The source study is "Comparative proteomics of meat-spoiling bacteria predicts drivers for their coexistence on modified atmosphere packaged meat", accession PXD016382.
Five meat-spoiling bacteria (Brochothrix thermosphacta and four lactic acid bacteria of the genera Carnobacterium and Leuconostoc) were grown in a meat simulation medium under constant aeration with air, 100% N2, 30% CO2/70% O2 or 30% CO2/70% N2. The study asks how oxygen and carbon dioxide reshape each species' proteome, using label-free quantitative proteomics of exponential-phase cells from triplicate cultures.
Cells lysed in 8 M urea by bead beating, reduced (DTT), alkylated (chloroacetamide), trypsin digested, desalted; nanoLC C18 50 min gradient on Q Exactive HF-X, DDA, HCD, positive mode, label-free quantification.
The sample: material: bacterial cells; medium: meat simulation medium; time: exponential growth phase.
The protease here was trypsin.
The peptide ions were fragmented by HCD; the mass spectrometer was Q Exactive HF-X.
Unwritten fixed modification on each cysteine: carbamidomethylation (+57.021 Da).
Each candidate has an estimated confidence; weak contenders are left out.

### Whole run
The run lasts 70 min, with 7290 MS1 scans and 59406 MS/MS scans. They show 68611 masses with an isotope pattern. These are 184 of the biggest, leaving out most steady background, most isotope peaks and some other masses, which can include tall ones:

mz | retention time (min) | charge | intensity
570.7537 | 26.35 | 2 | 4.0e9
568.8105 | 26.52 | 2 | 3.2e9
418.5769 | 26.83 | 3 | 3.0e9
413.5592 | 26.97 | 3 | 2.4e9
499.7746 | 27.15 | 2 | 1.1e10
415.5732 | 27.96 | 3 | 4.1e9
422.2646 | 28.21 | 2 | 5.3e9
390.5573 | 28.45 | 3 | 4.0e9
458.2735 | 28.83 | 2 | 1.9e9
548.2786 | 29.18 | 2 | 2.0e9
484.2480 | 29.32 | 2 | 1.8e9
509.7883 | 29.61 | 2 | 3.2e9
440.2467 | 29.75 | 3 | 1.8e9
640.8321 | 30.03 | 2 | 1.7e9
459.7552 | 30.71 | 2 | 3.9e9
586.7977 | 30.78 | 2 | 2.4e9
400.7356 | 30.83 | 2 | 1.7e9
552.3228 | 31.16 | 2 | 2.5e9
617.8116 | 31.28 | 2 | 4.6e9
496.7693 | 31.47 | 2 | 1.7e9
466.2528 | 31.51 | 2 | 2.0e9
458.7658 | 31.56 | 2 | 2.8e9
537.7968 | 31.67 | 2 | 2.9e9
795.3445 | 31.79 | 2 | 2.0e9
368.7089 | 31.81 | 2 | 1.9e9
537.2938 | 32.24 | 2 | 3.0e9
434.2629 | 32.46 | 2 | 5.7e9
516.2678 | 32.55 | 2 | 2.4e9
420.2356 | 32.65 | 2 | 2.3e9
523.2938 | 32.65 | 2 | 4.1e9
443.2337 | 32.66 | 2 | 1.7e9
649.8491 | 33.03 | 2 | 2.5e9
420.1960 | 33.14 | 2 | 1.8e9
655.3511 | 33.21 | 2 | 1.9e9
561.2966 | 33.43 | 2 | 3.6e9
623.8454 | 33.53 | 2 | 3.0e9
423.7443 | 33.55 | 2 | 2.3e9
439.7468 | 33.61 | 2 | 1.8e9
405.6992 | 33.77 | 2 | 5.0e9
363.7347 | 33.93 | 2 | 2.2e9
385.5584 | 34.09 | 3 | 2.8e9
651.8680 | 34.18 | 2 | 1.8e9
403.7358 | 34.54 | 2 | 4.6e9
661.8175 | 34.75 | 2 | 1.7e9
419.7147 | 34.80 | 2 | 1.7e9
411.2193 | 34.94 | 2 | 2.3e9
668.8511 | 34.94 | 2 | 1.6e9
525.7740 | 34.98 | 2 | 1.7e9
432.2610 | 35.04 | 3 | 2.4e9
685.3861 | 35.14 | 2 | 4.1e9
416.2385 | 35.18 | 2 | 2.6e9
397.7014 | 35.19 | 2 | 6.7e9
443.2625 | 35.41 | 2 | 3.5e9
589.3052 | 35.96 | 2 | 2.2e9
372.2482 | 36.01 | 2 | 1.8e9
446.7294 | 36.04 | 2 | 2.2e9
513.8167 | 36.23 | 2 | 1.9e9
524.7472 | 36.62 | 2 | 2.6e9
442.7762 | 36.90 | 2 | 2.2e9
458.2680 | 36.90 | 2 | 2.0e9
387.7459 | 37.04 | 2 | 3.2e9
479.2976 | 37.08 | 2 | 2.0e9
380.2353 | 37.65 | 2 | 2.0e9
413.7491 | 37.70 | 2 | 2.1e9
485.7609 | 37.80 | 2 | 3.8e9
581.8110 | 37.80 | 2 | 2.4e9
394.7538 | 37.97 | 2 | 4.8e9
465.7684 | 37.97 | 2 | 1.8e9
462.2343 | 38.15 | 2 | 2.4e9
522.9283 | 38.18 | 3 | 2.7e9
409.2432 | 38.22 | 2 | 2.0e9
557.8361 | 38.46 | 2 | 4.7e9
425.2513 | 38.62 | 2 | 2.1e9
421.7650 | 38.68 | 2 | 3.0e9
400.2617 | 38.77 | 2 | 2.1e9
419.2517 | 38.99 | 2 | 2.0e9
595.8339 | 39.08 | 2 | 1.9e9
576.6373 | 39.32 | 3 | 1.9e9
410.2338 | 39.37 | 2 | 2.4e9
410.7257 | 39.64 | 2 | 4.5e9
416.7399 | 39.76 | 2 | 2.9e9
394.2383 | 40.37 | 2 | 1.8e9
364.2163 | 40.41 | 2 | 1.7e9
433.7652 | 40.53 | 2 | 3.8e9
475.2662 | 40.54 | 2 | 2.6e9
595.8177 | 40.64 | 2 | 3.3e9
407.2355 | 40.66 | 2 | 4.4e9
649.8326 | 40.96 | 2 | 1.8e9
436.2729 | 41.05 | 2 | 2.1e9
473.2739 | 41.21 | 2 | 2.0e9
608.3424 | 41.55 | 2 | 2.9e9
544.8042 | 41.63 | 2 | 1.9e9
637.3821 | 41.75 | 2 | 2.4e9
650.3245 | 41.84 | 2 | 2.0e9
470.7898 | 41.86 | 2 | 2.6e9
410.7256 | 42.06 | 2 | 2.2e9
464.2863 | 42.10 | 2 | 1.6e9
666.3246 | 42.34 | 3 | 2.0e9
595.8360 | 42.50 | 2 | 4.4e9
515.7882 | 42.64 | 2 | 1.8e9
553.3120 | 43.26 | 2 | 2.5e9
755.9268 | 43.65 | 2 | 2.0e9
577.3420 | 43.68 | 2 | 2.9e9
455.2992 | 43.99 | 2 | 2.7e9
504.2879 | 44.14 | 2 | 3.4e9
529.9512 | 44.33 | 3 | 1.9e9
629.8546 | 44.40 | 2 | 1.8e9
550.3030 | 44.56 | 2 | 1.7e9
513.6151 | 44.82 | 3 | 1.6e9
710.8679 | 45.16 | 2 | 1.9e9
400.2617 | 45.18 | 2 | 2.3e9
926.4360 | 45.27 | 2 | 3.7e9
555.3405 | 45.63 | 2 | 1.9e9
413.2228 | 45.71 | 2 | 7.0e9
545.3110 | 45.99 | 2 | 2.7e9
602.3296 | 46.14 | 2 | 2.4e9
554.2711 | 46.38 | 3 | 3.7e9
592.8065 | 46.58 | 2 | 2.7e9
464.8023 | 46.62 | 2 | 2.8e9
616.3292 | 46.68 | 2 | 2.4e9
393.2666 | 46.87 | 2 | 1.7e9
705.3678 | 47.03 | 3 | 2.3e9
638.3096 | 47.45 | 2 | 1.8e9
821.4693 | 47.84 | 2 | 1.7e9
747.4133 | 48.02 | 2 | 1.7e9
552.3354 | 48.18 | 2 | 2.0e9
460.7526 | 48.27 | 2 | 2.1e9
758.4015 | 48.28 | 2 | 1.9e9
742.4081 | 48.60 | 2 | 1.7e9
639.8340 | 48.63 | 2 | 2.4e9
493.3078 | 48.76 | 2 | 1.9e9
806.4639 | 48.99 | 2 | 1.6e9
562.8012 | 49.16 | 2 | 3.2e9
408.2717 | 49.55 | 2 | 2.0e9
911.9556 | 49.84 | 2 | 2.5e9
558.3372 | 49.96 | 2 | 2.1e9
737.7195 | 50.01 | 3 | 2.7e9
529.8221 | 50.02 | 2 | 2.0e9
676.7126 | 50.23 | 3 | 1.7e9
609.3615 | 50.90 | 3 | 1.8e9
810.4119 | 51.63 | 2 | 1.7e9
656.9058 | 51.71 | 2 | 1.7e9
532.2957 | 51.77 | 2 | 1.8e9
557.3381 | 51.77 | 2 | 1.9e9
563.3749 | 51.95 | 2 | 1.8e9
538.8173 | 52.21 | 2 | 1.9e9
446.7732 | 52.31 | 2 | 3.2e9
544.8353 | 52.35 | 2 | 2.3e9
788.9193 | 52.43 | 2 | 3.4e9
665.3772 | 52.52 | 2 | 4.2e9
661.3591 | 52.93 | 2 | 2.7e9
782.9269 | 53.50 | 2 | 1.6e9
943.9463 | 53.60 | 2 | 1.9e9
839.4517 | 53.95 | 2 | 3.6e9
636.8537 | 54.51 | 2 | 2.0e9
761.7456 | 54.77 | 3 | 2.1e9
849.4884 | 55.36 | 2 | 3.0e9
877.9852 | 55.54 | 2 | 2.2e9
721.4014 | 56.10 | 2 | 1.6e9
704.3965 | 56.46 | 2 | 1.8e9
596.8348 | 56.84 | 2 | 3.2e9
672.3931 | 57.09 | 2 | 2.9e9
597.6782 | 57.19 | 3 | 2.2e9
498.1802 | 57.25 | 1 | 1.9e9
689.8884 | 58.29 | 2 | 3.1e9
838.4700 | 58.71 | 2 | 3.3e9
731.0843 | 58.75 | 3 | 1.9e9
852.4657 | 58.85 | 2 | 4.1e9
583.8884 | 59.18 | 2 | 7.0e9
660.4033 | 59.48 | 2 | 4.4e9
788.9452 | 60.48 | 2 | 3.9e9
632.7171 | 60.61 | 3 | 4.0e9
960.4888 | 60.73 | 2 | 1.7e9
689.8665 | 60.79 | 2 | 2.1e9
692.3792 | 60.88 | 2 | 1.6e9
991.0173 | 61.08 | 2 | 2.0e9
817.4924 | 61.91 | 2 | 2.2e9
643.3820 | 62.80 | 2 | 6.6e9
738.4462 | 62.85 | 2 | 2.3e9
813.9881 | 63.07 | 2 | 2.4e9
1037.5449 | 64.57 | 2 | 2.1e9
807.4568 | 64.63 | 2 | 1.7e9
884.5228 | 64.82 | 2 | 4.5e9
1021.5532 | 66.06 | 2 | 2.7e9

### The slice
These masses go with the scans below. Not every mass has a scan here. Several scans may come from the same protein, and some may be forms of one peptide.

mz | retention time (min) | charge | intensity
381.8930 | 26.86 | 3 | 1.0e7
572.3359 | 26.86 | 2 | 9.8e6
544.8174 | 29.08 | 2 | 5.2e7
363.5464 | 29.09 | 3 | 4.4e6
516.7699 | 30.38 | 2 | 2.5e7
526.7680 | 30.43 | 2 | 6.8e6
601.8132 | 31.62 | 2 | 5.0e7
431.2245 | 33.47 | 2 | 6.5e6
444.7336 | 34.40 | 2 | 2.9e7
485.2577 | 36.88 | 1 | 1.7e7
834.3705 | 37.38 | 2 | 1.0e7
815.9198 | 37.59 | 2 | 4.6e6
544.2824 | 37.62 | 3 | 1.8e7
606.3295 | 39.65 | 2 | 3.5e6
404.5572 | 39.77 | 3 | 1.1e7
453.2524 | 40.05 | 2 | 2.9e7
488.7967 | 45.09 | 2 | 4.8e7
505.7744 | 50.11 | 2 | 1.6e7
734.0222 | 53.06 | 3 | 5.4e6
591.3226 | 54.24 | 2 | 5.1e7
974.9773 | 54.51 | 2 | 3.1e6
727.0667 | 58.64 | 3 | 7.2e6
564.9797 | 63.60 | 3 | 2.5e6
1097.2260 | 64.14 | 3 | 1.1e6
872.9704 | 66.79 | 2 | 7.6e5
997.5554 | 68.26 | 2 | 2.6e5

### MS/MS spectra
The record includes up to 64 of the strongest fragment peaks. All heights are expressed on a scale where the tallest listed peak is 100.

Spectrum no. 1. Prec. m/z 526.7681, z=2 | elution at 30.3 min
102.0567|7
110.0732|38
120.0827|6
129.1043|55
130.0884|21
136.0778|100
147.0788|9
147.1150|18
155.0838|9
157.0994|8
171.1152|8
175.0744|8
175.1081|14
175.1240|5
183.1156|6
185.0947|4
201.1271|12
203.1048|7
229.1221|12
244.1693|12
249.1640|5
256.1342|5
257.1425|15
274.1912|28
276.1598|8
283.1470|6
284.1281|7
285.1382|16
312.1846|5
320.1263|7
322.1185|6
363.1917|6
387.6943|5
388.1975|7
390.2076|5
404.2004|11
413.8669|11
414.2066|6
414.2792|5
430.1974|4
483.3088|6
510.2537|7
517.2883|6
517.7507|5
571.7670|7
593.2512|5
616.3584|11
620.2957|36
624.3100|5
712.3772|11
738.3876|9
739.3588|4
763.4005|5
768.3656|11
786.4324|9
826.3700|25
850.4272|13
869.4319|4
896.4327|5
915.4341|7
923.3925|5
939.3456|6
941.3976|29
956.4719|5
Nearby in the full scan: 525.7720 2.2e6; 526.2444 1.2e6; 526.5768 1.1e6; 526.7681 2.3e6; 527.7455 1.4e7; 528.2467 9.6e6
Matched peaks: 129.1043 [y1-H2O], 130.0884 [y1-NH3], 147.1150 [y1], 175.1081 [a2], 185.0947 [b2-H2O], 203.1048 [b2], 244.1693 [y2], 404.2004 [y3], 517.2883 [y4], 616.3584 [y5], 763.4005 [y6], 786.4324 [y7-CH4SO], 850.4272 [y7]
Match: TTSM(ox)VLCPK
Reliability: 99%
Source protein: Transcriptional regulator (arxR, A0A1D2LTY7)
Probably mixed in: IDSDNFSEK, 2+, precursor 527.75. Ions: 229.1221 [b2], 276.1598 [y2], 363.1917 [y3], 624.3100 [y5], 826.3700 [y7], 941.3976 [y8]

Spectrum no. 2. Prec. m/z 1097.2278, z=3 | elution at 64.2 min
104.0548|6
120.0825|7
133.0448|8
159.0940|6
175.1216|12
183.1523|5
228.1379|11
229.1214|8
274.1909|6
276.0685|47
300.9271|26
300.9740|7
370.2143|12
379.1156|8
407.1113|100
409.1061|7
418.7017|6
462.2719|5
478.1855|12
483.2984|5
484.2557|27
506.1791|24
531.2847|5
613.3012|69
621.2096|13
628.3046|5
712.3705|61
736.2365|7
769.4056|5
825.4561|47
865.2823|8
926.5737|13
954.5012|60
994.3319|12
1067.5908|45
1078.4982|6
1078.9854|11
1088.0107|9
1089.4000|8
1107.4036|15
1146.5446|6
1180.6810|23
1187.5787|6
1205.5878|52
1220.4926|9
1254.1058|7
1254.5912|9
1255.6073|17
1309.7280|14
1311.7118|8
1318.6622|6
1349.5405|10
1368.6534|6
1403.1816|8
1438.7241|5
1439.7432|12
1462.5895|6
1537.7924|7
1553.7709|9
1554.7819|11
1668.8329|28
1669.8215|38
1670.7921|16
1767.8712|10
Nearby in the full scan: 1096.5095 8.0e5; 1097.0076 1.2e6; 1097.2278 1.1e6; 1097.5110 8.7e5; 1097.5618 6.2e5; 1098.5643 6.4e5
Matched peaks: 120.0825 [imm F], 175.1216 [y1], 370.2143 [b4], 462.2719 [y4], 483.2984 [b5], 628.3046 [y11++], 1088.0107 [y19-H2O++], 1146.5446 [y20++], 1255.6073 [y11], 1403.1816 [y25++], 1554.7819 [y14-H2O], 1669.8215 [y15-H2O], 1670.7921 [y15-NH3]
Match: AAINIAEVTLVFDNEDGFLPDDHTEVSVTR selected as M+2
Reliability: 60%
Source protein: Chromosome partition protein Smc (smc, A0A1D2JXC4), if the peptide is right

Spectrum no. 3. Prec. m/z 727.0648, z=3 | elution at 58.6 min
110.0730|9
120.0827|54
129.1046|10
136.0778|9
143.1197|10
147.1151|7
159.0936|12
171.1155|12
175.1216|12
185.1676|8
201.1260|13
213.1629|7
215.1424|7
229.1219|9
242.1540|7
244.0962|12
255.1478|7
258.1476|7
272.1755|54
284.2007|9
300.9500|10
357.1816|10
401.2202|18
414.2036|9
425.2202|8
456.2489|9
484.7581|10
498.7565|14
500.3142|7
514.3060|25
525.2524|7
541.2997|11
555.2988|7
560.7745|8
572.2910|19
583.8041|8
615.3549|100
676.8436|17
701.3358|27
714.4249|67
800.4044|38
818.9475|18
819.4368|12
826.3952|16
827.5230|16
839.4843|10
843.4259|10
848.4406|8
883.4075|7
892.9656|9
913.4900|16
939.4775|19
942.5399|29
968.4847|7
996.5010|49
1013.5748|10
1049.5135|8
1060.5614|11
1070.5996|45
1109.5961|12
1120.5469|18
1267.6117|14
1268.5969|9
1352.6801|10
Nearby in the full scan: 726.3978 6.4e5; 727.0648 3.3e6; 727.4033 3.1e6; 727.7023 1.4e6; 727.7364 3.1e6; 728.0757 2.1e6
Matched peaks: 110.0730 [imm H], 120.0827 [imm F], 143.1197 [int. LG-CO], 171.1155 [int. LG], 175.1216 [y1], 185.1676 [int. LV-CO], 201.1260 [int. VT], 213.1629 [int. LV], 215.1424 [int. TI], 229.1219 [int. DL], 242.1540 [b2], 244.0962 [int. GAD], 255.1478 [y2-NH3], 272.1755 [y2], 284.2007 [int. LGI], 357.1816 [int. IGAD], 401.2202 [y3], 498.7565 [b9++], 514.3060 [y4], 555.2988 [b10++], 583.8041 [b11++], 615.3549 [y5], 676.8436 [b13++], 714.4249 [y6], 826.3952 [b7], 939.4775 [b8], 942.5399 [y8], 996.5010 [b9], 1013.5748 [y9], 1070.5996 [y10], 1109.5961 [b10], 1352.6801 [b13]
Match: LQQHDGFLGIGADLVTIEPR
Reliability: 99%
Source protein: Chromosome partition protein Smc (smc, A0A1D2JXC4)

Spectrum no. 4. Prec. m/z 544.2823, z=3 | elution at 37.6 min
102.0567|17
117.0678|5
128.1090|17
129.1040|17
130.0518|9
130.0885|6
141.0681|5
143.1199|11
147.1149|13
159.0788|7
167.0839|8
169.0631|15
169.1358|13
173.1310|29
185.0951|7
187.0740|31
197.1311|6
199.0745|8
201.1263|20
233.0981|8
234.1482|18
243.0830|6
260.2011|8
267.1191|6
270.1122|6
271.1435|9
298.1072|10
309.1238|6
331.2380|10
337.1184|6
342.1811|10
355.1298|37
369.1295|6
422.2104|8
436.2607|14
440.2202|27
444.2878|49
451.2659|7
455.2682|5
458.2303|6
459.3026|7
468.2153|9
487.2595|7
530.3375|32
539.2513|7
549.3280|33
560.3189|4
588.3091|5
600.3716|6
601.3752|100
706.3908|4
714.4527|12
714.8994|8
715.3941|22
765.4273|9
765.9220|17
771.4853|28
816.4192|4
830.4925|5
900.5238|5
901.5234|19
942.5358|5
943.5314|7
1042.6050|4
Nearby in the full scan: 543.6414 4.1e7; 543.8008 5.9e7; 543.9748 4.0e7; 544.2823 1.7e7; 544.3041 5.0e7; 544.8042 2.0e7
Matched peaks: 102.0567 [a1], 233.0981 [a2], 243.0830 [b2-H2O], 451.2659 [y8++], 549.3280 [y10++], 901.5234 [y8]
Match: EMGSEPVADDVVVKR
Reliability: 60%
Source protein: Chorismate synthase (aroC, A0A1D2LVS9), if the peptide is right

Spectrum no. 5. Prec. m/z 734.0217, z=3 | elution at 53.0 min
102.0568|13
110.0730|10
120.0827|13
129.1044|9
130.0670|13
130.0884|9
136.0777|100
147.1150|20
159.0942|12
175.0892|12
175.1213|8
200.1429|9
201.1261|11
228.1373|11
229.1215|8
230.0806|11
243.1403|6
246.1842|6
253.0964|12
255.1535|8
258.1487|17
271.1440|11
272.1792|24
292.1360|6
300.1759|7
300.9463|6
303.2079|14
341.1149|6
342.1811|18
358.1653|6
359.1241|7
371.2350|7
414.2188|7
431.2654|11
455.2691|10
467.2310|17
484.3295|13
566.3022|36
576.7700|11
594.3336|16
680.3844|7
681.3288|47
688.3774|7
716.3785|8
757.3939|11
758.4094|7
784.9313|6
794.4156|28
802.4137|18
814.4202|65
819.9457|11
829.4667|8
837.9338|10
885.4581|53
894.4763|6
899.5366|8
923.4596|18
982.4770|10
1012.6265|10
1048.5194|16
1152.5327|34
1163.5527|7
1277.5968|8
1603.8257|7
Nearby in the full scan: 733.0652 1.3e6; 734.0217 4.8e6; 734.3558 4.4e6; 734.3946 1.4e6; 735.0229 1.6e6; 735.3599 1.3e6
Matched peaks: 102.0568 [imm E], 110.0730 [imm H], 129.1044 [y1-H2O], 130.0884 [y1-NH3], 136.0777 [imm Y], 147.1150 [y1], 201.1261 [int. DL-CO], 229.1215 [int. DL], 230.0806 [int. ND], 246.1842 [y2], 253.0964 [b2], 303.2079 [y3], 341.1149 [int. END-H2O], 358.1653 [int. DLE], 359.1241 [int. END], 431.2654 [y4], 467.2310 [b4], 566.3022 [b5], 576.7700 [b10++], 594.3336 [y5], 681.3288 [b6], 757.3939 [y6], 794.4156 [b7], 814.4202 [y7], 885.4581 [y8], 923.4596 [b8], 1048.5194 [y9], 1152.5327 [b10], 1163.5527 [y10], 1277.5968 [y11]
Match: HDTLVDLENDYAGYYQGVK
Reliability: 99%
Source protein: Chromosome partition protein Smc (smc, A0A1D2JXC4)

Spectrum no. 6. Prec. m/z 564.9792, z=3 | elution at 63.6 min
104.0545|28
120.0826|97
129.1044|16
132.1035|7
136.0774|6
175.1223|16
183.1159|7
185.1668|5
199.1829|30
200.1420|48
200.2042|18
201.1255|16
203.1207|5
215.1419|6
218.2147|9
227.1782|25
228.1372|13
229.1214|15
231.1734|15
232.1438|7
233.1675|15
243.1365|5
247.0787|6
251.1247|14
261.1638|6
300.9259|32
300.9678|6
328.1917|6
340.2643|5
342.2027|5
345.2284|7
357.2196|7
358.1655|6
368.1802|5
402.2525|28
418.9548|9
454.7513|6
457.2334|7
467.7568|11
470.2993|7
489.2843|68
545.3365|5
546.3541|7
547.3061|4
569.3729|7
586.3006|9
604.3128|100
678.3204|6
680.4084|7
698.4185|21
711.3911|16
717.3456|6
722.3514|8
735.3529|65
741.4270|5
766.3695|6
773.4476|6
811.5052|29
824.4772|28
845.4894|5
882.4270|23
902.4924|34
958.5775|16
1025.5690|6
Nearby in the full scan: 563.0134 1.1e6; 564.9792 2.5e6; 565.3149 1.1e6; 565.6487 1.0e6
Matched peaks: 104.0545 [imm M], 120.0826 [imm F], 175.1223 [y1], 201.1255 [int. DI-CO], 215.1419 [int. EL-CO], 228.1372 [int. GLG], 229.1214 [int. DI], 232.1438 [y2], 233.1675 [int. LF-CO], 243.1365 [int. EL], 247.0787 [int. MD], 261.1638 [int. LF], 328.1917 [int. DIV], 345.2284 [y3], 357.2196 [b3], 368.1802 [y7++], 402.2525 [y4], 457.2334 [int. DIVE], 470.2993 [b4], 489.2843 [y5], 569.3729 [b5], 586.3006 [y6-H2O], 604.3128 [y6], 680.4084 [b6-H2O], 698.4185 [b6], 717.3456 [y7-H2O], 735.3529 [y7], 811.5052 [b7], 882.4270 [y8], 958.5775 [b8]
Match: LKDIVELFMDSGLGR
Reliability: 99%
Source protein: Chromosome partition protein Smc (smc, A0A1D2JXC4)

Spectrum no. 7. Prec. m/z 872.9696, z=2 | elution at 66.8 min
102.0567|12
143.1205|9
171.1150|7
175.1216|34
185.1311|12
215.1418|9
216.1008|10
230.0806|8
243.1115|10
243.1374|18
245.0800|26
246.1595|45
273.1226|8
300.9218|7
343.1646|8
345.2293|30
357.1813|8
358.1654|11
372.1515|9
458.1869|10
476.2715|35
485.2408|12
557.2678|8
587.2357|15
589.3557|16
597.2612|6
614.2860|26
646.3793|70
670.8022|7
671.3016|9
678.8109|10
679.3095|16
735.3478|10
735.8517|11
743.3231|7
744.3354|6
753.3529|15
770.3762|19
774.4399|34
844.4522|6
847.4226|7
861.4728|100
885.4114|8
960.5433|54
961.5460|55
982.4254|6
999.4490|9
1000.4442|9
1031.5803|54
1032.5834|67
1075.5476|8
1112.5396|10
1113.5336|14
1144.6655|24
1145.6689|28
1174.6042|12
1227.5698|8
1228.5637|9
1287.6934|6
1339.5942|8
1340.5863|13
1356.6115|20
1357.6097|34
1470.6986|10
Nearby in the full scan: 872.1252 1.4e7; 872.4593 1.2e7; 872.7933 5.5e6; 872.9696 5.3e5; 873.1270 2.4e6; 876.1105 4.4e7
Matched peaks: 175.1216 [y1], 847.4226 [y7], 1174.6042 [y10], 1287.6934 [y11]
Match: WTGLIVEVLLNGDCR
Reliability: 90%
Source protein: Transcriptional regulator (arxR, A0A1D2LTY7)

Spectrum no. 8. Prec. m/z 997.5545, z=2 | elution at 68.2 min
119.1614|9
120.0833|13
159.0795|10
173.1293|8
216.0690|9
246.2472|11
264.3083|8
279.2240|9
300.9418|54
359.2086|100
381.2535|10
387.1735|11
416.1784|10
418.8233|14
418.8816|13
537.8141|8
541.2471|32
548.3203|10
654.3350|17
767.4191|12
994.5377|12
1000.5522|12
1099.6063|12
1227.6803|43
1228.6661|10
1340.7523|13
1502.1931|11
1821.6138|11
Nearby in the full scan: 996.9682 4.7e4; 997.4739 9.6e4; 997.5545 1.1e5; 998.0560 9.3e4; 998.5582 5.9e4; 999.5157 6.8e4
Matched peaks: 120.0833 [imm F], 359.2086 [y3], 381.2535 [int. PGLI], 387.1735 [b3], 541.2471 [b5], 654.3350 [b6], 767.4191 [b7], 994.5377 [b10], 1000.5522 [y9], 1099.6063 [y10], 1227.6803 [y12], 1340.7523 [y13]
Match: (pyro)-QQFPGLIGAVAEQVTIPSR
Reliability: 90%
Source protein: Chromosome partition protein Smc (smc, A0A1D2JXC4)

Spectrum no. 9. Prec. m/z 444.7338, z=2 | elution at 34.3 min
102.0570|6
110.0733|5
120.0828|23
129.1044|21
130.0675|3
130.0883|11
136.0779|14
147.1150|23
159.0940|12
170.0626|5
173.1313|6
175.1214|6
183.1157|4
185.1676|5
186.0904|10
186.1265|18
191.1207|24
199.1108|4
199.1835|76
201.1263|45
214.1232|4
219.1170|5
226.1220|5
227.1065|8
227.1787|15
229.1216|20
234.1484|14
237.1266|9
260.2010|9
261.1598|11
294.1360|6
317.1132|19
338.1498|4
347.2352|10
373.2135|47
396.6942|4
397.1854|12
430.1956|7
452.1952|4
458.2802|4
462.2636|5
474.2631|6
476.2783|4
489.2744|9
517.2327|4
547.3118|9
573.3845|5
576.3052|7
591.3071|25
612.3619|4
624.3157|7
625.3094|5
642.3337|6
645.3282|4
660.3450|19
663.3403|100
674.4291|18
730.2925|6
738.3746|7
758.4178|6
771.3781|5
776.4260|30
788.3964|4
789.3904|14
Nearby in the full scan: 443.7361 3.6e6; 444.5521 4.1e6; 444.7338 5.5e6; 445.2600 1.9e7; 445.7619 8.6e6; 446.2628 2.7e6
Matched peaks: 102.0570 [imm E], 129.1044 [y1-H2O], 130.0883 [y1-NH3], 147.1150 [y1], 159.0940 [imm W], 201.1263 [a2], 229.1216 [b2], 373.2135 [y3], 474.2631 [y4], 642.3337 [y5-H2O], 660.3450 [y5], 771.3781 [y6-H2O], 789.3904 [y6]
Match: VEWTPEK
Reliability: 98%
Source protein: Chromosome partition protein Smc (smc, A0A1D2JXC4)

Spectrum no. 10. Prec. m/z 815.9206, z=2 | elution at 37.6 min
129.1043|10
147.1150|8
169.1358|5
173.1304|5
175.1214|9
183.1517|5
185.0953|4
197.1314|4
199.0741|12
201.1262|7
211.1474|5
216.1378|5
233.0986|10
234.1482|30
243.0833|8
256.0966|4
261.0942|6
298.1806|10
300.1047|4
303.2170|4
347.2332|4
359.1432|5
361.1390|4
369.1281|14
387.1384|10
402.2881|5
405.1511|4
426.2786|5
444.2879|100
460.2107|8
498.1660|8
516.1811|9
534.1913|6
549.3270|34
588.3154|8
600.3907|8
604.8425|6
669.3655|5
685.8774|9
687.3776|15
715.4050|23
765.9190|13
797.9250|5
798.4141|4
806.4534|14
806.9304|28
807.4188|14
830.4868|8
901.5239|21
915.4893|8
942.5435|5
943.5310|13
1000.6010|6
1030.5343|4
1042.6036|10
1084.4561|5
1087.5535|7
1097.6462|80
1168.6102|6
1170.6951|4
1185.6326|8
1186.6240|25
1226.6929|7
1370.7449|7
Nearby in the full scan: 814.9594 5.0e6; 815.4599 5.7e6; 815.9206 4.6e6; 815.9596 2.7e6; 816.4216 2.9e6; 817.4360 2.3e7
Matched peaks: 175.1214 [y1], 233.0986 [a2], 243.0833 [b2-H2O], 261.0942 [b2], 300.1047 [b3-H2O], 303.2170 [y2], 387.1384 [b4-H2O], 402.2881 [y3], 405.1511 [b4], 516.1811 [b5-H2O], 534.1913 [b5], 549.3270 [y10++], 604.8425 [y11-H2O++], 685.8774 [y13++], 830.4868 [y7], 901.5239 [y8], 1000.6010 [y9], 1097.6462 [y10], 1226.6929 [y11], 1370.7449 [y13]
Match: EMGSEPVADDVVVKR
Reliability: 99%
Source protein: Chorismate synthase (aroC, A0A1D2LVS9)
Probably mixed in: VTGSDKVEVNGVPLSK, 2+, precursor 814.96. Ions: 147.1150 [y1], 201.1262 [b2], 234.1482 [y2], 347.2332 [y3], 444.2879 [y4], 460.2107 [b5], 687.3776 [b7], 915.4893 [b9], 942.5435 [y9], 1185.6326 [b12]

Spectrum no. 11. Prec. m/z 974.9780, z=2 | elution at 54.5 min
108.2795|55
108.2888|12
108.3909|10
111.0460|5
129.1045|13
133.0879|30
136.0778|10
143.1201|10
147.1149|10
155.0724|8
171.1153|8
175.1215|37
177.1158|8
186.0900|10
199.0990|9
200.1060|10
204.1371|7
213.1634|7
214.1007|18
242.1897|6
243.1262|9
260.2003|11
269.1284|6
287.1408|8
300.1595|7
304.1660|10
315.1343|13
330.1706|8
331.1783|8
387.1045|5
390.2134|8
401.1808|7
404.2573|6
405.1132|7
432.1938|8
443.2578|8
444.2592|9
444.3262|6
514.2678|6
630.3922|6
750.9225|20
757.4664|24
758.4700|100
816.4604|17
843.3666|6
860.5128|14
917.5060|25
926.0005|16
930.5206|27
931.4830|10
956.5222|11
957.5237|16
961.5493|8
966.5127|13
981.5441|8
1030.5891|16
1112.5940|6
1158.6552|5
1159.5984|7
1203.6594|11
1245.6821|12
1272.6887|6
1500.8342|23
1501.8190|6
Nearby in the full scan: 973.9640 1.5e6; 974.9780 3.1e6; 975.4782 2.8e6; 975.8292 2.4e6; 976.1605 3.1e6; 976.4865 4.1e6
Matched peaks: 129.1045 [y1-H2O], 143.1201 [a2], 147.1149 [y1], 171.1153 [b2], 242.1897 [y2-H2O], 260.2003 [y2], 300.1595 [b3], 444.3262 [y4], 630.3922 [y6], 816.4604 [y8], 917.5060 [y9], 1030.5891 [y10], 1158.6552 [y11], 1245.6821 [y12]
Match: GIECDESQLTGEADAILK
Reliability: 99%
Source protein: Magnesium-transporting ATPase (CNY62_00065, A0A1D2LL14)

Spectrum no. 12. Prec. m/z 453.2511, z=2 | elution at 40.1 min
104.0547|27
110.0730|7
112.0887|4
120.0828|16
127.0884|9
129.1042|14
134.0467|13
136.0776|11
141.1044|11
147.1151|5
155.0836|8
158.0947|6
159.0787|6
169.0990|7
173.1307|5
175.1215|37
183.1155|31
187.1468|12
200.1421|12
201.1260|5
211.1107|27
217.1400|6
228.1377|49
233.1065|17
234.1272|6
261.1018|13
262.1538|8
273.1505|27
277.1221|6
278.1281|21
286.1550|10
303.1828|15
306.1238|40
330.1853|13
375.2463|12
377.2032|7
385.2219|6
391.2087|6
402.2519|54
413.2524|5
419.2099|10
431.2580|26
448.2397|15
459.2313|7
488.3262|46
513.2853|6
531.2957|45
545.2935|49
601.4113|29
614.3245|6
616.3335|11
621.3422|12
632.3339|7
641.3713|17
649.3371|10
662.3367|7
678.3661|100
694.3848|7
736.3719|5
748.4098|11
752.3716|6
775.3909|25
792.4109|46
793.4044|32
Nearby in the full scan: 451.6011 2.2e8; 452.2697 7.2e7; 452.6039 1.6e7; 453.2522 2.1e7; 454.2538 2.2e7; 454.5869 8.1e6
Matched peaks: 112.0887 [imm R-NH3], 120.0828 [imm F], 158.0947 [y1-NH3], 175.1215 [y1], 200.1421 [a2], 211.1107 [b2-NH3], 228.1377 [b2], 286.1550 [y2-NH3], 303.1828 [y2], 385.2219 [y3-NH3], 402.2519 [y3], 513.2853 [y4-H2O], 531.2957 [y4], 678.3661 [y5], 775.3909 [y6-NH3], 792.4109 [y6]
Match: LNFEVQR
Reliability: 99%
Source protein: Chromosome partition protein Smc (smc, A0A1D2JXC4)

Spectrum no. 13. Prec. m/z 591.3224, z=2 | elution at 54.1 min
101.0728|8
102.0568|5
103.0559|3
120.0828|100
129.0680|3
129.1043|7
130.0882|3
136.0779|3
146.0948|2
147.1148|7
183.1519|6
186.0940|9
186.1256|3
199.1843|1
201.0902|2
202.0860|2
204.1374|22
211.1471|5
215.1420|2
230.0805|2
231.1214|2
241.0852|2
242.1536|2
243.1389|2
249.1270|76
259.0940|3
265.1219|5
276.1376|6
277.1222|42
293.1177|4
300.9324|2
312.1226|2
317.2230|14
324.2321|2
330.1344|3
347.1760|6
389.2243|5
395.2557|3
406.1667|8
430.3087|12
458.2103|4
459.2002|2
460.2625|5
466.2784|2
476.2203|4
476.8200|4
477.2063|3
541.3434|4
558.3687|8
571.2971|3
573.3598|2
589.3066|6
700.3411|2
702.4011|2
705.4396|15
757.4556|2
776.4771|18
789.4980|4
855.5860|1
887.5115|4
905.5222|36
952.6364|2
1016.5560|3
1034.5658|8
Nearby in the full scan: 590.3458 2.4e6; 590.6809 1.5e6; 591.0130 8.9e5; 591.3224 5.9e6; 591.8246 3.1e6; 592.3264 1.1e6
Matched peaks: 101.0728 [imm Q], 102.0568 [imm E], 120.0828 [imm F], 129.1043 [y1-H2O], 130.0882 [y1-NH3], 147.1148 [y1], 186.1256 [y2-H2O], 201.0902 [int. EA], 204.1374 [y2], 241.0852 [int. EE-H2O], 242.1536 [int. QL], 249.1270 [a2], 259.0940 [int. EE], 276.1376 [int. FQ], 277.1222 [b2], 312.1226 [int. EEA-H2O], 317.2230 [y3], 330.1344 [int. EEA], 347.1760 [int. AFQ], 389.2243 [int. FQL], 406.1667 [b3], 430.3087 [y4], 460.2625 [int. AFQL], 476.2203 [int. EAFQ], 477.2063 [b4], 541.3434 [y5-NH3], 558.3687 [y5], 705.4396 [y6], 776.4771 [y7], 887.5115 [y8-H2O], 905.5222 [y8], 1016.5560 [y9-H2O], 1034.5658 [y9]
Match: FEEAFQLLGK
Reliability: 99%
Source protein: Transcriptional regulator (arxR, A0A1D2LTY7)

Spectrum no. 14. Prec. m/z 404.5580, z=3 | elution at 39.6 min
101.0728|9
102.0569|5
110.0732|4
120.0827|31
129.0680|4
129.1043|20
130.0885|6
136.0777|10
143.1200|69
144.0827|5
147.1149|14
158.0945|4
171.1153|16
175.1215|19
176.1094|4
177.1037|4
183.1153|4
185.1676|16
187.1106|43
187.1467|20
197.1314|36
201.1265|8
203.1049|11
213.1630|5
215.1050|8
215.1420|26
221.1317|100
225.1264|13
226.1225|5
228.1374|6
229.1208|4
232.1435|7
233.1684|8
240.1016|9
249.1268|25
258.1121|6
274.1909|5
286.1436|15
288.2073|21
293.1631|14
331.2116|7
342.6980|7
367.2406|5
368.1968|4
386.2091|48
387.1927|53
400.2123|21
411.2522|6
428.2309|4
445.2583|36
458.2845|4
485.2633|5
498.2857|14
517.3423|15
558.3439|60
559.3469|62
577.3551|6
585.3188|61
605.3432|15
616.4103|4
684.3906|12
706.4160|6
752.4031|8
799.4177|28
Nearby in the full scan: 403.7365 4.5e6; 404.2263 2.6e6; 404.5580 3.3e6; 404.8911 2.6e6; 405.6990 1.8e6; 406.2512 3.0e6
Matched peaks: 102.0569 [a1], 110.0732 [imm H], 158.0945 [y1-NH3], 175.1215 [y1], 215.1420 [a2], 225.1264 [b2-H2O], 274.1909 [y2], 286.1436 [int. GID], 293.1631 [y5++], 342.6980 [y6++], 400.2123 [y7++], 411.2522 [y3], 485.2633 [y9++], 498.2857 [y4], 585.3188 [y5], 684.3906 [y6], 799.4177 [y7]
Match: ELGIDVSSHVR
Reliability: 99%
Source protein: Chorismate synthase (aroC, A0A1D2LVS9)

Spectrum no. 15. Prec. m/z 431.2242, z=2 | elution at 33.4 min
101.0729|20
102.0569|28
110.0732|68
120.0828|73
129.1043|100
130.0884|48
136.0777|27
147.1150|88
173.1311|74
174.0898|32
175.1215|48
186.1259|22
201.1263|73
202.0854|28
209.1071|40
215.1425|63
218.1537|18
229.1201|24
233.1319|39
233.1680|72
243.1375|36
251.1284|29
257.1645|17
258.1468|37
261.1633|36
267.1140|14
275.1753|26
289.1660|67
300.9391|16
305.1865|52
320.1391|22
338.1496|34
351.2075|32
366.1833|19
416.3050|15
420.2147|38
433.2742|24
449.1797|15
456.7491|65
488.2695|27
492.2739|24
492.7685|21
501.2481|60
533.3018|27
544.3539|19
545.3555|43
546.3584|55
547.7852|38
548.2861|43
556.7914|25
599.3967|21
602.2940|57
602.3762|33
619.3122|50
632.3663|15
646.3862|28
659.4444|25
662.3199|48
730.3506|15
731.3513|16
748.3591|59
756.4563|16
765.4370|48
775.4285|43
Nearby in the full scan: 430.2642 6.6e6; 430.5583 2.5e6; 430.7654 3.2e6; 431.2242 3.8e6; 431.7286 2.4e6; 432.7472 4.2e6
Matched peaks: 102.0569 [imm E], 110.0732 [imm H], 120.0828 [imm F], 129.1043 [y1-H2O], 130.0884 [y1-NH3], 147.1150 [y1], 215.1425 [a2], 243.1375 [b2], 351.2075 [y3], 488.2695 [y4], 619.3122 [y5], 730.3506 [y6-H2O], 748.3591 [y6]
Match: LEMHGFK
Reliability: 90%
Source protein: Chromosome partition protein Smc (smc, A0A1D2JXC4)

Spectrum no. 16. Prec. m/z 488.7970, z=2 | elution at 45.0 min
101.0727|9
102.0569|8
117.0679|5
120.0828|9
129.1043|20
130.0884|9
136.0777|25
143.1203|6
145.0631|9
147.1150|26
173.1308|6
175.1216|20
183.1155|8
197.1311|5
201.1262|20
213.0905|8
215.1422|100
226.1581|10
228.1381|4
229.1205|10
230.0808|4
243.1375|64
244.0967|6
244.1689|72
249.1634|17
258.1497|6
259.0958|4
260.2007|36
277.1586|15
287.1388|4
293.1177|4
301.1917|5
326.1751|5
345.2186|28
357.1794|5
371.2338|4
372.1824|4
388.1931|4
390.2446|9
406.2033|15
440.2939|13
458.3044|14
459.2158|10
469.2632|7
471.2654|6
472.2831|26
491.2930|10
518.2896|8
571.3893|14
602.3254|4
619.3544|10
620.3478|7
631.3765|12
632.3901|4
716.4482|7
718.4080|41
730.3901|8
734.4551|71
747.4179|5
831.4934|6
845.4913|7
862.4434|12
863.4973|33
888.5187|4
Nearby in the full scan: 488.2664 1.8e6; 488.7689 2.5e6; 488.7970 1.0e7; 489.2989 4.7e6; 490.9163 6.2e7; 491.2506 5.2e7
Matched peaks: 102.0569 [imm E], 129.1043 [y1-H2O], 130.0884 [y1-NH3], 136.0777 [imm Y], 147.1150 [y1], 215.1422 [a2], 226.1581 [y2-H2O], 243.1375 [b2], 244.1689 [y2], 249.1634 [int. YI-CO], 277.1586 [int. YI], 293.1177 [int. EY], 345.2186 [y3], 388.1931 [b3-H2O], 390.2446 [int. YIL], 406.2033 [b3], 440.2939 [y4-H2O], 458.3044 [y4], 491.2930 [int. YILT], 571.3893 [y5], 716.4482 [y6-H2O], 734.4551 [y6], 845.4913 [y7-H2O], 863.4973 [y7]
Match: IEYILTPK
Reliability: 99%
Source protein: Transcriptional regulator (arxR, A0A1D2LTY7)
Probably mixed in: LDQFPDLK, 2+, precursor 488.27. Ions: 229.1205 [b2], 260.2007 [y2], 357.1794 [b3], 472.2831 [y4], 619.3544 [y5], 747.4179 [y6], 862.4434 [y7]

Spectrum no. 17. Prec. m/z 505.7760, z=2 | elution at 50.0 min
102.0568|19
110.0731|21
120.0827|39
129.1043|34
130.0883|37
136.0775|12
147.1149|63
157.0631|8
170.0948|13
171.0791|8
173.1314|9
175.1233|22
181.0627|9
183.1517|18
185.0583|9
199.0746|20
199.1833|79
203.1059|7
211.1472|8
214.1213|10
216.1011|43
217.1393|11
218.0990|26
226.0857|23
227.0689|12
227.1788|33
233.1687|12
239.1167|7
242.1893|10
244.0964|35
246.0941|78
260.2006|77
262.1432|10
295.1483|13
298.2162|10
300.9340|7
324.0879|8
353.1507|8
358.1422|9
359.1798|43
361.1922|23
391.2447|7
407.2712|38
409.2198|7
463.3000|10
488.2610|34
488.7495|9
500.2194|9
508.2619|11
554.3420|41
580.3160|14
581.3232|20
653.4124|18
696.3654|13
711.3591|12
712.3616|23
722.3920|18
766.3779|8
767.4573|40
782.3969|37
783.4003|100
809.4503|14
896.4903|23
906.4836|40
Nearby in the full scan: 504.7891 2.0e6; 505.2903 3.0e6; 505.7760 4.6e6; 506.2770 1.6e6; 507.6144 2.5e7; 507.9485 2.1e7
Matched peaks: 102.0568 [imm E], 120.0827 [imm F], 129.1043 [y1-H2O], 130.0883 [y1-NH3], 147.1149 [y1], 216.1011 [a2], 226.0857 [b2-H2O], 227.0689 [b2-NH3], 242.1893 [y2-H2O], 244.0964 [b2], 260.2006 [y2], 358.1422 [b3], 361.1922 [int. NVF], 407.2712 [y3], 508.2619 [int. NVFF], 554.3420 [y4], 653.4124 [y5], 767.4573 [y6]
Match: NENVFFIK
Reliability: 99%
Source protein: Chromosome partition protein Smc (smc, A0A1D2JXC4)
Probably mixed in: LLAMYLER, 2+, precursor 504.79. Ions: 175.1233 [y1], 227.1788 [b2], 298.2162 [b3], 580.3160 [y4], 711.3591 [y5], 782.3969 [y6]

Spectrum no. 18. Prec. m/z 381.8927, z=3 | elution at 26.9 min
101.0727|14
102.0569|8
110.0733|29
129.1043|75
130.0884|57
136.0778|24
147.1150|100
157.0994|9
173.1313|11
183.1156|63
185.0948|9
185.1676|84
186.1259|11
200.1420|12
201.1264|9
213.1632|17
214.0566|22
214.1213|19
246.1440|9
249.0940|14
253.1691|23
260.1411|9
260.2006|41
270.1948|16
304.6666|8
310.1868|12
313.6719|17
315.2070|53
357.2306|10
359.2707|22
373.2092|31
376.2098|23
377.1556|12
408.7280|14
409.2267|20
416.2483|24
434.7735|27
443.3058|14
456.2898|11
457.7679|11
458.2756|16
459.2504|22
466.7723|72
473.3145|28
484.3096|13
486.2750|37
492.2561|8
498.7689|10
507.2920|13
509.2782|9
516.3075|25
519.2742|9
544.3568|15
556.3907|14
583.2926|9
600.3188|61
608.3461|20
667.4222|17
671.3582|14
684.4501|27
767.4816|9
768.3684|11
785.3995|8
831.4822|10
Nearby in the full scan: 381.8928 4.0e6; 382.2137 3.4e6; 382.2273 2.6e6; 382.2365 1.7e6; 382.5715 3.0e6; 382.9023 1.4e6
Matched peaks: 102.0569 [imm E], 129.1043 [y1-H2O], 130.0884 [y1-NH3], 147.1150 [y1], 253.1691 [b2-NH3], 260.2006 [y2], 270.1948 [b2], 357.2306 [b3], 359.2707 [y3], 456.2898 [y4-NH3], 458.2756 [a4], 473.3145 [y4], 486.2750 [b4], 544.3568 [y5], 583.2926 [b5-NH3], 600.3188 [b5], 671.3582 [b6], 768.3684 [b7-NH3], 785.3995 [b7]
Match: LRSENANVIK
Reliability: 99%
Source protein: Chromosome partition protein Smc (smc, A0A1D2JXC4)

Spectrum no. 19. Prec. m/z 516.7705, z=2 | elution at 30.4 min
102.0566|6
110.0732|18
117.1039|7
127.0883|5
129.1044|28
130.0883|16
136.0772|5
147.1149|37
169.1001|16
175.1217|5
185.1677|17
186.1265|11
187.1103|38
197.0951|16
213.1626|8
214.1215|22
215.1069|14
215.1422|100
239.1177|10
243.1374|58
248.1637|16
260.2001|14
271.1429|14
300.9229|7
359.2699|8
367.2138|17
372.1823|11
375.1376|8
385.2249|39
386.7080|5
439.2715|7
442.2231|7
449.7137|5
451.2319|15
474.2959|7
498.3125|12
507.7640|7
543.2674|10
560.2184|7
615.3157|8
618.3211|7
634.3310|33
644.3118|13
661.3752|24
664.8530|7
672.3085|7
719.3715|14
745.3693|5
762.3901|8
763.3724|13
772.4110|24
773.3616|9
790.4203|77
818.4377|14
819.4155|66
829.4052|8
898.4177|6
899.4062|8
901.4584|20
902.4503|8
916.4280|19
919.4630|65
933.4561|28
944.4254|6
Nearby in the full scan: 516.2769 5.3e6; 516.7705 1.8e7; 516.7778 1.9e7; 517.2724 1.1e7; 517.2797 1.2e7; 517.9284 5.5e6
Matched peaks: 129.1044 [y1-H2O], 130.0883 [y1-NH3], 147.1149 [y1], 186.1265 [a2], 197.0951 [b2-NH3], 214.1215 [b2], 260.2001 [y2], 271.1429 [b3], 359.2699 [y3], 375.1376 [int. CDV], 474.2959 [y4], 507.7640 [p-H2O++], 634.3310 [y5], 745.3693 [y6-NH3], 762.3901 [y6], 819.4155 [y7], 916.4280 [y8-NH3], 933.4561 [y8]
Match: VNGQCDVLK
Reliability: 99%
Source protein: Chromosome partition protein Smc (smc, A0A1D2JXC4)
Probably mixed in: IEEYIHTK, 2+, precursor 516.78. Ions: 243.1374 [b2], 248.1637 [y2], 372.1823 [b3], 385.2249 [y3], 498.3125 [y4], 661.3752 [y5], 790.4203 [y6], 919.4630 [y7]

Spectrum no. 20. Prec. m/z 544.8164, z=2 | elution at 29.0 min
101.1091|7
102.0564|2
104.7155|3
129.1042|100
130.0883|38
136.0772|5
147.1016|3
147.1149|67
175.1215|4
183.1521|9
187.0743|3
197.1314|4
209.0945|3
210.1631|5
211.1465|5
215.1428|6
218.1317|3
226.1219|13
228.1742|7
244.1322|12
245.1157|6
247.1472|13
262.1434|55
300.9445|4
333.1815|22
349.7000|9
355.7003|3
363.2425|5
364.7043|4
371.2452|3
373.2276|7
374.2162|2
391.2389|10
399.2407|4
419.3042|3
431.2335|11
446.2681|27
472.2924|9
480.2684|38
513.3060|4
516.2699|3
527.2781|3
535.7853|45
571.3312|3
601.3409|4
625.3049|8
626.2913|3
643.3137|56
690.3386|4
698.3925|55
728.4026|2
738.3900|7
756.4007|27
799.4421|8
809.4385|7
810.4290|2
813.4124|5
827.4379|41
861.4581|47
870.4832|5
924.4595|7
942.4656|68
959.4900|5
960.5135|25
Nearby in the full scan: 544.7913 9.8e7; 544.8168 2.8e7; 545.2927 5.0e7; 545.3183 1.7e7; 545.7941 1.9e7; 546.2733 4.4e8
Matched peaks: 101.1091 [a1], 102.0564 [imm E], 136.0772 [imm Y], 175.1215 [y1], 210.1631 [b2-H2O], 211.1465 [b2-NH3], 228.1742 [b2], 349.7000 [y6++], 363.2425 [a3], 371.2452 [y3], 373.2276 [b3-H2O], 374.2162 [b3-NH3], 391.2389 [b3], 431.2335 [y7++], 472.2924 [y4], 601.3409 [y5], 698.3925 [y6], 861.4581 [y7]
Match: KVYPETPVR
Reliability: 99%
Source protein: Transcriptional regulator (arxR, A0A1D2LTY7)

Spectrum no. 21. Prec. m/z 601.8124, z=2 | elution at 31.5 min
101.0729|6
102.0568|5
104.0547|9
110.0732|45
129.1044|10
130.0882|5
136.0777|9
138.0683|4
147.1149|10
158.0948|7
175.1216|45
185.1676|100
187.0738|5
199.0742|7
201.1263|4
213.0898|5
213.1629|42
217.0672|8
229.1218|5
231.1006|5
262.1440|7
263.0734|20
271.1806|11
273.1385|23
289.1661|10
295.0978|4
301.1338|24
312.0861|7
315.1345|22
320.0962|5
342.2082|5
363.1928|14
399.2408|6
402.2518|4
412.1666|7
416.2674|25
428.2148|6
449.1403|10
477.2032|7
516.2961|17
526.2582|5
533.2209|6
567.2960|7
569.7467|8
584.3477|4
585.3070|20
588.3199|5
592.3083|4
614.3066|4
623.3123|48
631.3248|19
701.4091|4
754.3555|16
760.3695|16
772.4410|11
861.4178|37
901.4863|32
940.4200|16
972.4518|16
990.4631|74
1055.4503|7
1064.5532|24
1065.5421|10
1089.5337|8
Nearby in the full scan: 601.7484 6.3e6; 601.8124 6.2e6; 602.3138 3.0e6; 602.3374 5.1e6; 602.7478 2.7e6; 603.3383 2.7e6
Matched peaks: 102.0568 [imm E], 158.0948 [y1-NH3], 175.1216 [y1], 185.1676 [a2], 201.1263 [int. VE-CO], 213.0898 [int. ET-H2O], 213.1629 [b2], 229.1218 [int. VE], 231.1006 [int. ET], 289.1661 [y2], 342.2082 [b3], 402.2518 [y3], 516.2961 [y4], 631.3248 [y5], 760.3695 [y6], 861.4178 [y7], 972.4518 [y8-H2O], 990.4631 [y8], 1089.5337 [y9]
Match: LVETEDNLNR
Reliability: 99%
Source protein: Chromosome partition protein Smc (smc, A0A1D2JXC4)
Probably mixed in: M(ox)DGEMPYTDK, 2+, precursor 601.75. Ions: 147.1149 [y1], 262.1440 [y2], 263.0734 [b2], 320.0962 [b3], 363.1928 [y3], 449.1403 [b4], 526.2582 [y4], 623.3123 [y5], 754.3555 [y6], 940.4200 [y8], 1055.4503 [y9]

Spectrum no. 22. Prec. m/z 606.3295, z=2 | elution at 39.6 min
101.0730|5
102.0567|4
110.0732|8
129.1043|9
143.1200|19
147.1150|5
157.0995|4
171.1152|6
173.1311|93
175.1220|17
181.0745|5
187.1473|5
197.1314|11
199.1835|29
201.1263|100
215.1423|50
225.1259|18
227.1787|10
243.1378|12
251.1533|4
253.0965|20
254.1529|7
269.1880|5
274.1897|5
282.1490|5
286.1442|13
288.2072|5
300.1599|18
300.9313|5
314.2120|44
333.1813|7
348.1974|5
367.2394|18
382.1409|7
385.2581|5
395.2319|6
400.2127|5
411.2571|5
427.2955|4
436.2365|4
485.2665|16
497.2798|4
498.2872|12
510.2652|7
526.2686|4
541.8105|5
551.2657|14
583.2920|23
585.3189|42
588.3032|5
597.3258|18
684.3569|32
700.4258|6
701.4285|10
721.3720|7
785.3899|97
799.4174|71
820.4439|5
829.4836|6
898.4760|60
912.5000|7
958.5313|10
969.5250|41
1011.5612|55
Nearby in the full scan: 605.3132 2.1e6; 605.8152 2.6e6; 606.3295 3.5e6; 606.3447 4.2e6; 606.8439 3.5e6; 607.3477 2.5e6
The same neutral mass as scan 14, at another charge and at about the same time. The peaks in common include scan 14's y1, y2, y3, y4, y5, y7, y7++ and y9++.
Matched peaks: 102.0567 [a1], 110.0732 [imm H], 175.1220 [y1], 215.1423 [a2], 225.1259 [b2-H2O], 243.1378 [b2], 274.1897 [y2], 282.1490 [b3-H2O], 286.1442 [int. GID], 300.1599 [b3], 395.2319 [b4-H2O], 400.2127 [y7++], 411.2571 [y3], 485.2665 [y9++], 498.2872 [y4], 510.2652 [b5-H2O], 541.8105 [y10++], 585.3189 [y5], 597.3258 [p-H2O++], 799.4174 [y7], 912.5000 [y8], 969.5250 [y9]
Match: ELGIDVSSHVR
Reliability: 99%
Source protein: Chorismate synthase (aroC, A0A1D2LVS9)
Probably mixed in: TVIITTGTYSR, 2+, precursor 606.35. Ions: 201.1263 [b2], 314.2120 [b3], 427.2955 [b4], 526.2686 [y4], 583.2920 [y5], 785.3899 [y7], 898.4760 [y8], 1011.5612 [y9]

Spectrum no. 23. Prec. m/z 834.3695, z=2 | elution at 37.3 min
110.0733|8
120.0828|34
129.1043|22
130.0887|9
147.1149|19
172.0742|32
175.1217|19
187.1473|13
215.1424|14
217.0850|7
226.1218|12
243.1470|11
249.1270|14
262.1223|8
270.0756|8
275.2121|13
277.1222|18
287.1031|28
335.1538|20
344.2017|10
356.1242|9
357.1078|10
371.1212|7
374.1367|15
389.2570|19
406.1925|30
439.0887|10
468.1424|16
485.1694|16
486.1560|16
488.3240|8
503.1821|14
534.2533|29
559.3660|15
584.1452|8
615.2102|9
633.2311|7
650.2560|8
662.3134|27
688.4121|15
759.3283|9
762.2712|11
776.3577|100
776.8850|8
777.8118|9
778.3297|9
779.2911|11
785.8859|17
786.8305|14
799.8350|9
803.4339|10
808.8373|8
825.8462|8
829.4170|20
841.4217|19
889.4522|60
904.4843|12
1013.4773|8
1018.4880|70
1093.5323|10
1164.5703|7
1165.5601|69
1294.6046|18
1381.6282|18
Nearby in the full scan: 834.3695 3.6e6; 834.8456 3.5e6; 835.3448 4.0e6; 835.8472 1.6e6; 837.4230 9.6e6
Matched peaks: 120.0828 [imm F], 172.0742 [b2], 175.1217 [y1], 217.0850 [int. SE], 249.1270 [int. EF-CO], 270.0756 [b3-NH3], 277.1222 [int. EF], 287.1031 [b3], 335.1538 [y2], 356.1242 [b4-H2O], 357.1078 [b4-NH3], 374.1367 [b4], 406.1925 [y3], 485.1694 [b5-H2O], 486.1560 [b5-NH3], 503.1821 [b5], 534.2533 [y4], 650.2560 [b6], 662.3134 [y5], 759.3283 [y6-NH3], 762.2712 [b7-NH3], 776.3577 [y6], 779.2911 [b7], 889.4522 [y7], 1018.4880 [y8], 1165.5601 [y9], 1294.6046 [y10], 1381.6282 [y11]
Match: NGDSEFEINQQACR
Reliability: 99%
Source protein: Chromosome partition protein Smc (smc, A0A1D2JXC4)

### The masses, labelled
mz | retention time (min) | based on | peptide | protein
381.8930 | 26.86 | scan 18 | LRSENANVIK | smc
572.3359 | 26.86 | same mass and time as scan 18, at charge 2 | LRSENANVIK | smc
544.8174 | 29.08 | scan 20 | KVYPETPVR | arxR
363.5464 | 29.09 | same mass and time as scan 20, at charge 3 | KVYPETPVR | arxR
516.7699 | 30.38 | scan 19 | VNGQCDVLK | smc
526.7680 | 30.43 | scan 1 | TTSM(ox)VLCPK | arxR
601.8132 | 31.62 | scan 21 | LVETEDNLNR | smc
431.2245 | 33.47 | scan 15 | LEMHGFK | smc
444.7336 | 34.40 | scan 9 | VEWTPEK | smc
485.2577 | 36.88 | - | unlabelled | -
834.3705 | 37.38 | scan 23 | NGDSEFEINQQACR | smc
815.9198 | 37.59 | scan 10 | EMGSEPVADDVVVKR | aroC
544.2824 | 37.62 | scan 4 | EMGSEPVADDVVVKR (uncertain) | aroC, if the peptide is right
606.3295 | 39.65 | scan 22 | ELGIDVSSHVR | aroC
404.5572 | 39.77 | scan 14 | ELGIDVSSHVR | aroC
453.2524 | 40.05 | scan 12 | LNFEVQR | smc
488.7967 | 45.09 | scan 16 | IEYILTPK | arxR
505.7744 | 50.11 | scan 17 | NENVFFIK | smc
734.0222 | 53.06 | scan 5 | HDTLVDLENDYAGYYQGVK | smc
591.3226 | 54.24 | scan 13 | FEEAFQLLGK | arxR
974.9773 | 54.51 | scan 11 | GIECDESQLTGEADAILK | Magnesium-transporting ATPase (A0A1D2LL14)
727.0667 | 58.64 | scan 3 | LQQHDGFLGIGADLVTIEPR | smc
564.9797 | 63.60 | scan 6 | LKDIVELFMDSGLGR | smc
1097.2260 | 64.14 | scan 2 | AAINIAEVTLVFDNEDGFLPDDHTEVSVTR selected as M+2 (uncertain) | smc, if the peptide is right
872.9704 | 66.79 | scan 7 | WTGLIVEVLLNGDCR | arxR
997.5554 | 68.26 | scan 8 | (pyro)-QQFPGLIGAVAEQVTIPSR | smc

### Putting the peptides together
- Scans 1, 7, 13, 16 and 20: 5 peptides of Transcriptional regulator (arxR, A0A1D2LTY7). These scans cover residues 2-20, 22-36 and 69-85 of its 113 residues.
- Scans 3, 5, 6, 8, 9, 12, 15, 17, 18, 19, 21 and 23: 12 peptides of Chromosome partition protein Smc (smc, A0A1D2JXC4). These scans cover residues 6-12, 107-135, 181-190, 300-308, 371-377, 397-404, 416-425, 490-508, 515-533, 593-612 and 724-730 of its 1187 residues. Scan 2 may belong here too.
- Scans 10, 14 and 22: 2 peptides of Chorismate synthase (aroC, A0A1D2LVS9). These scans cover residues 87-101 and 152-162 of its 389 residues. Scan 4 may belong here too.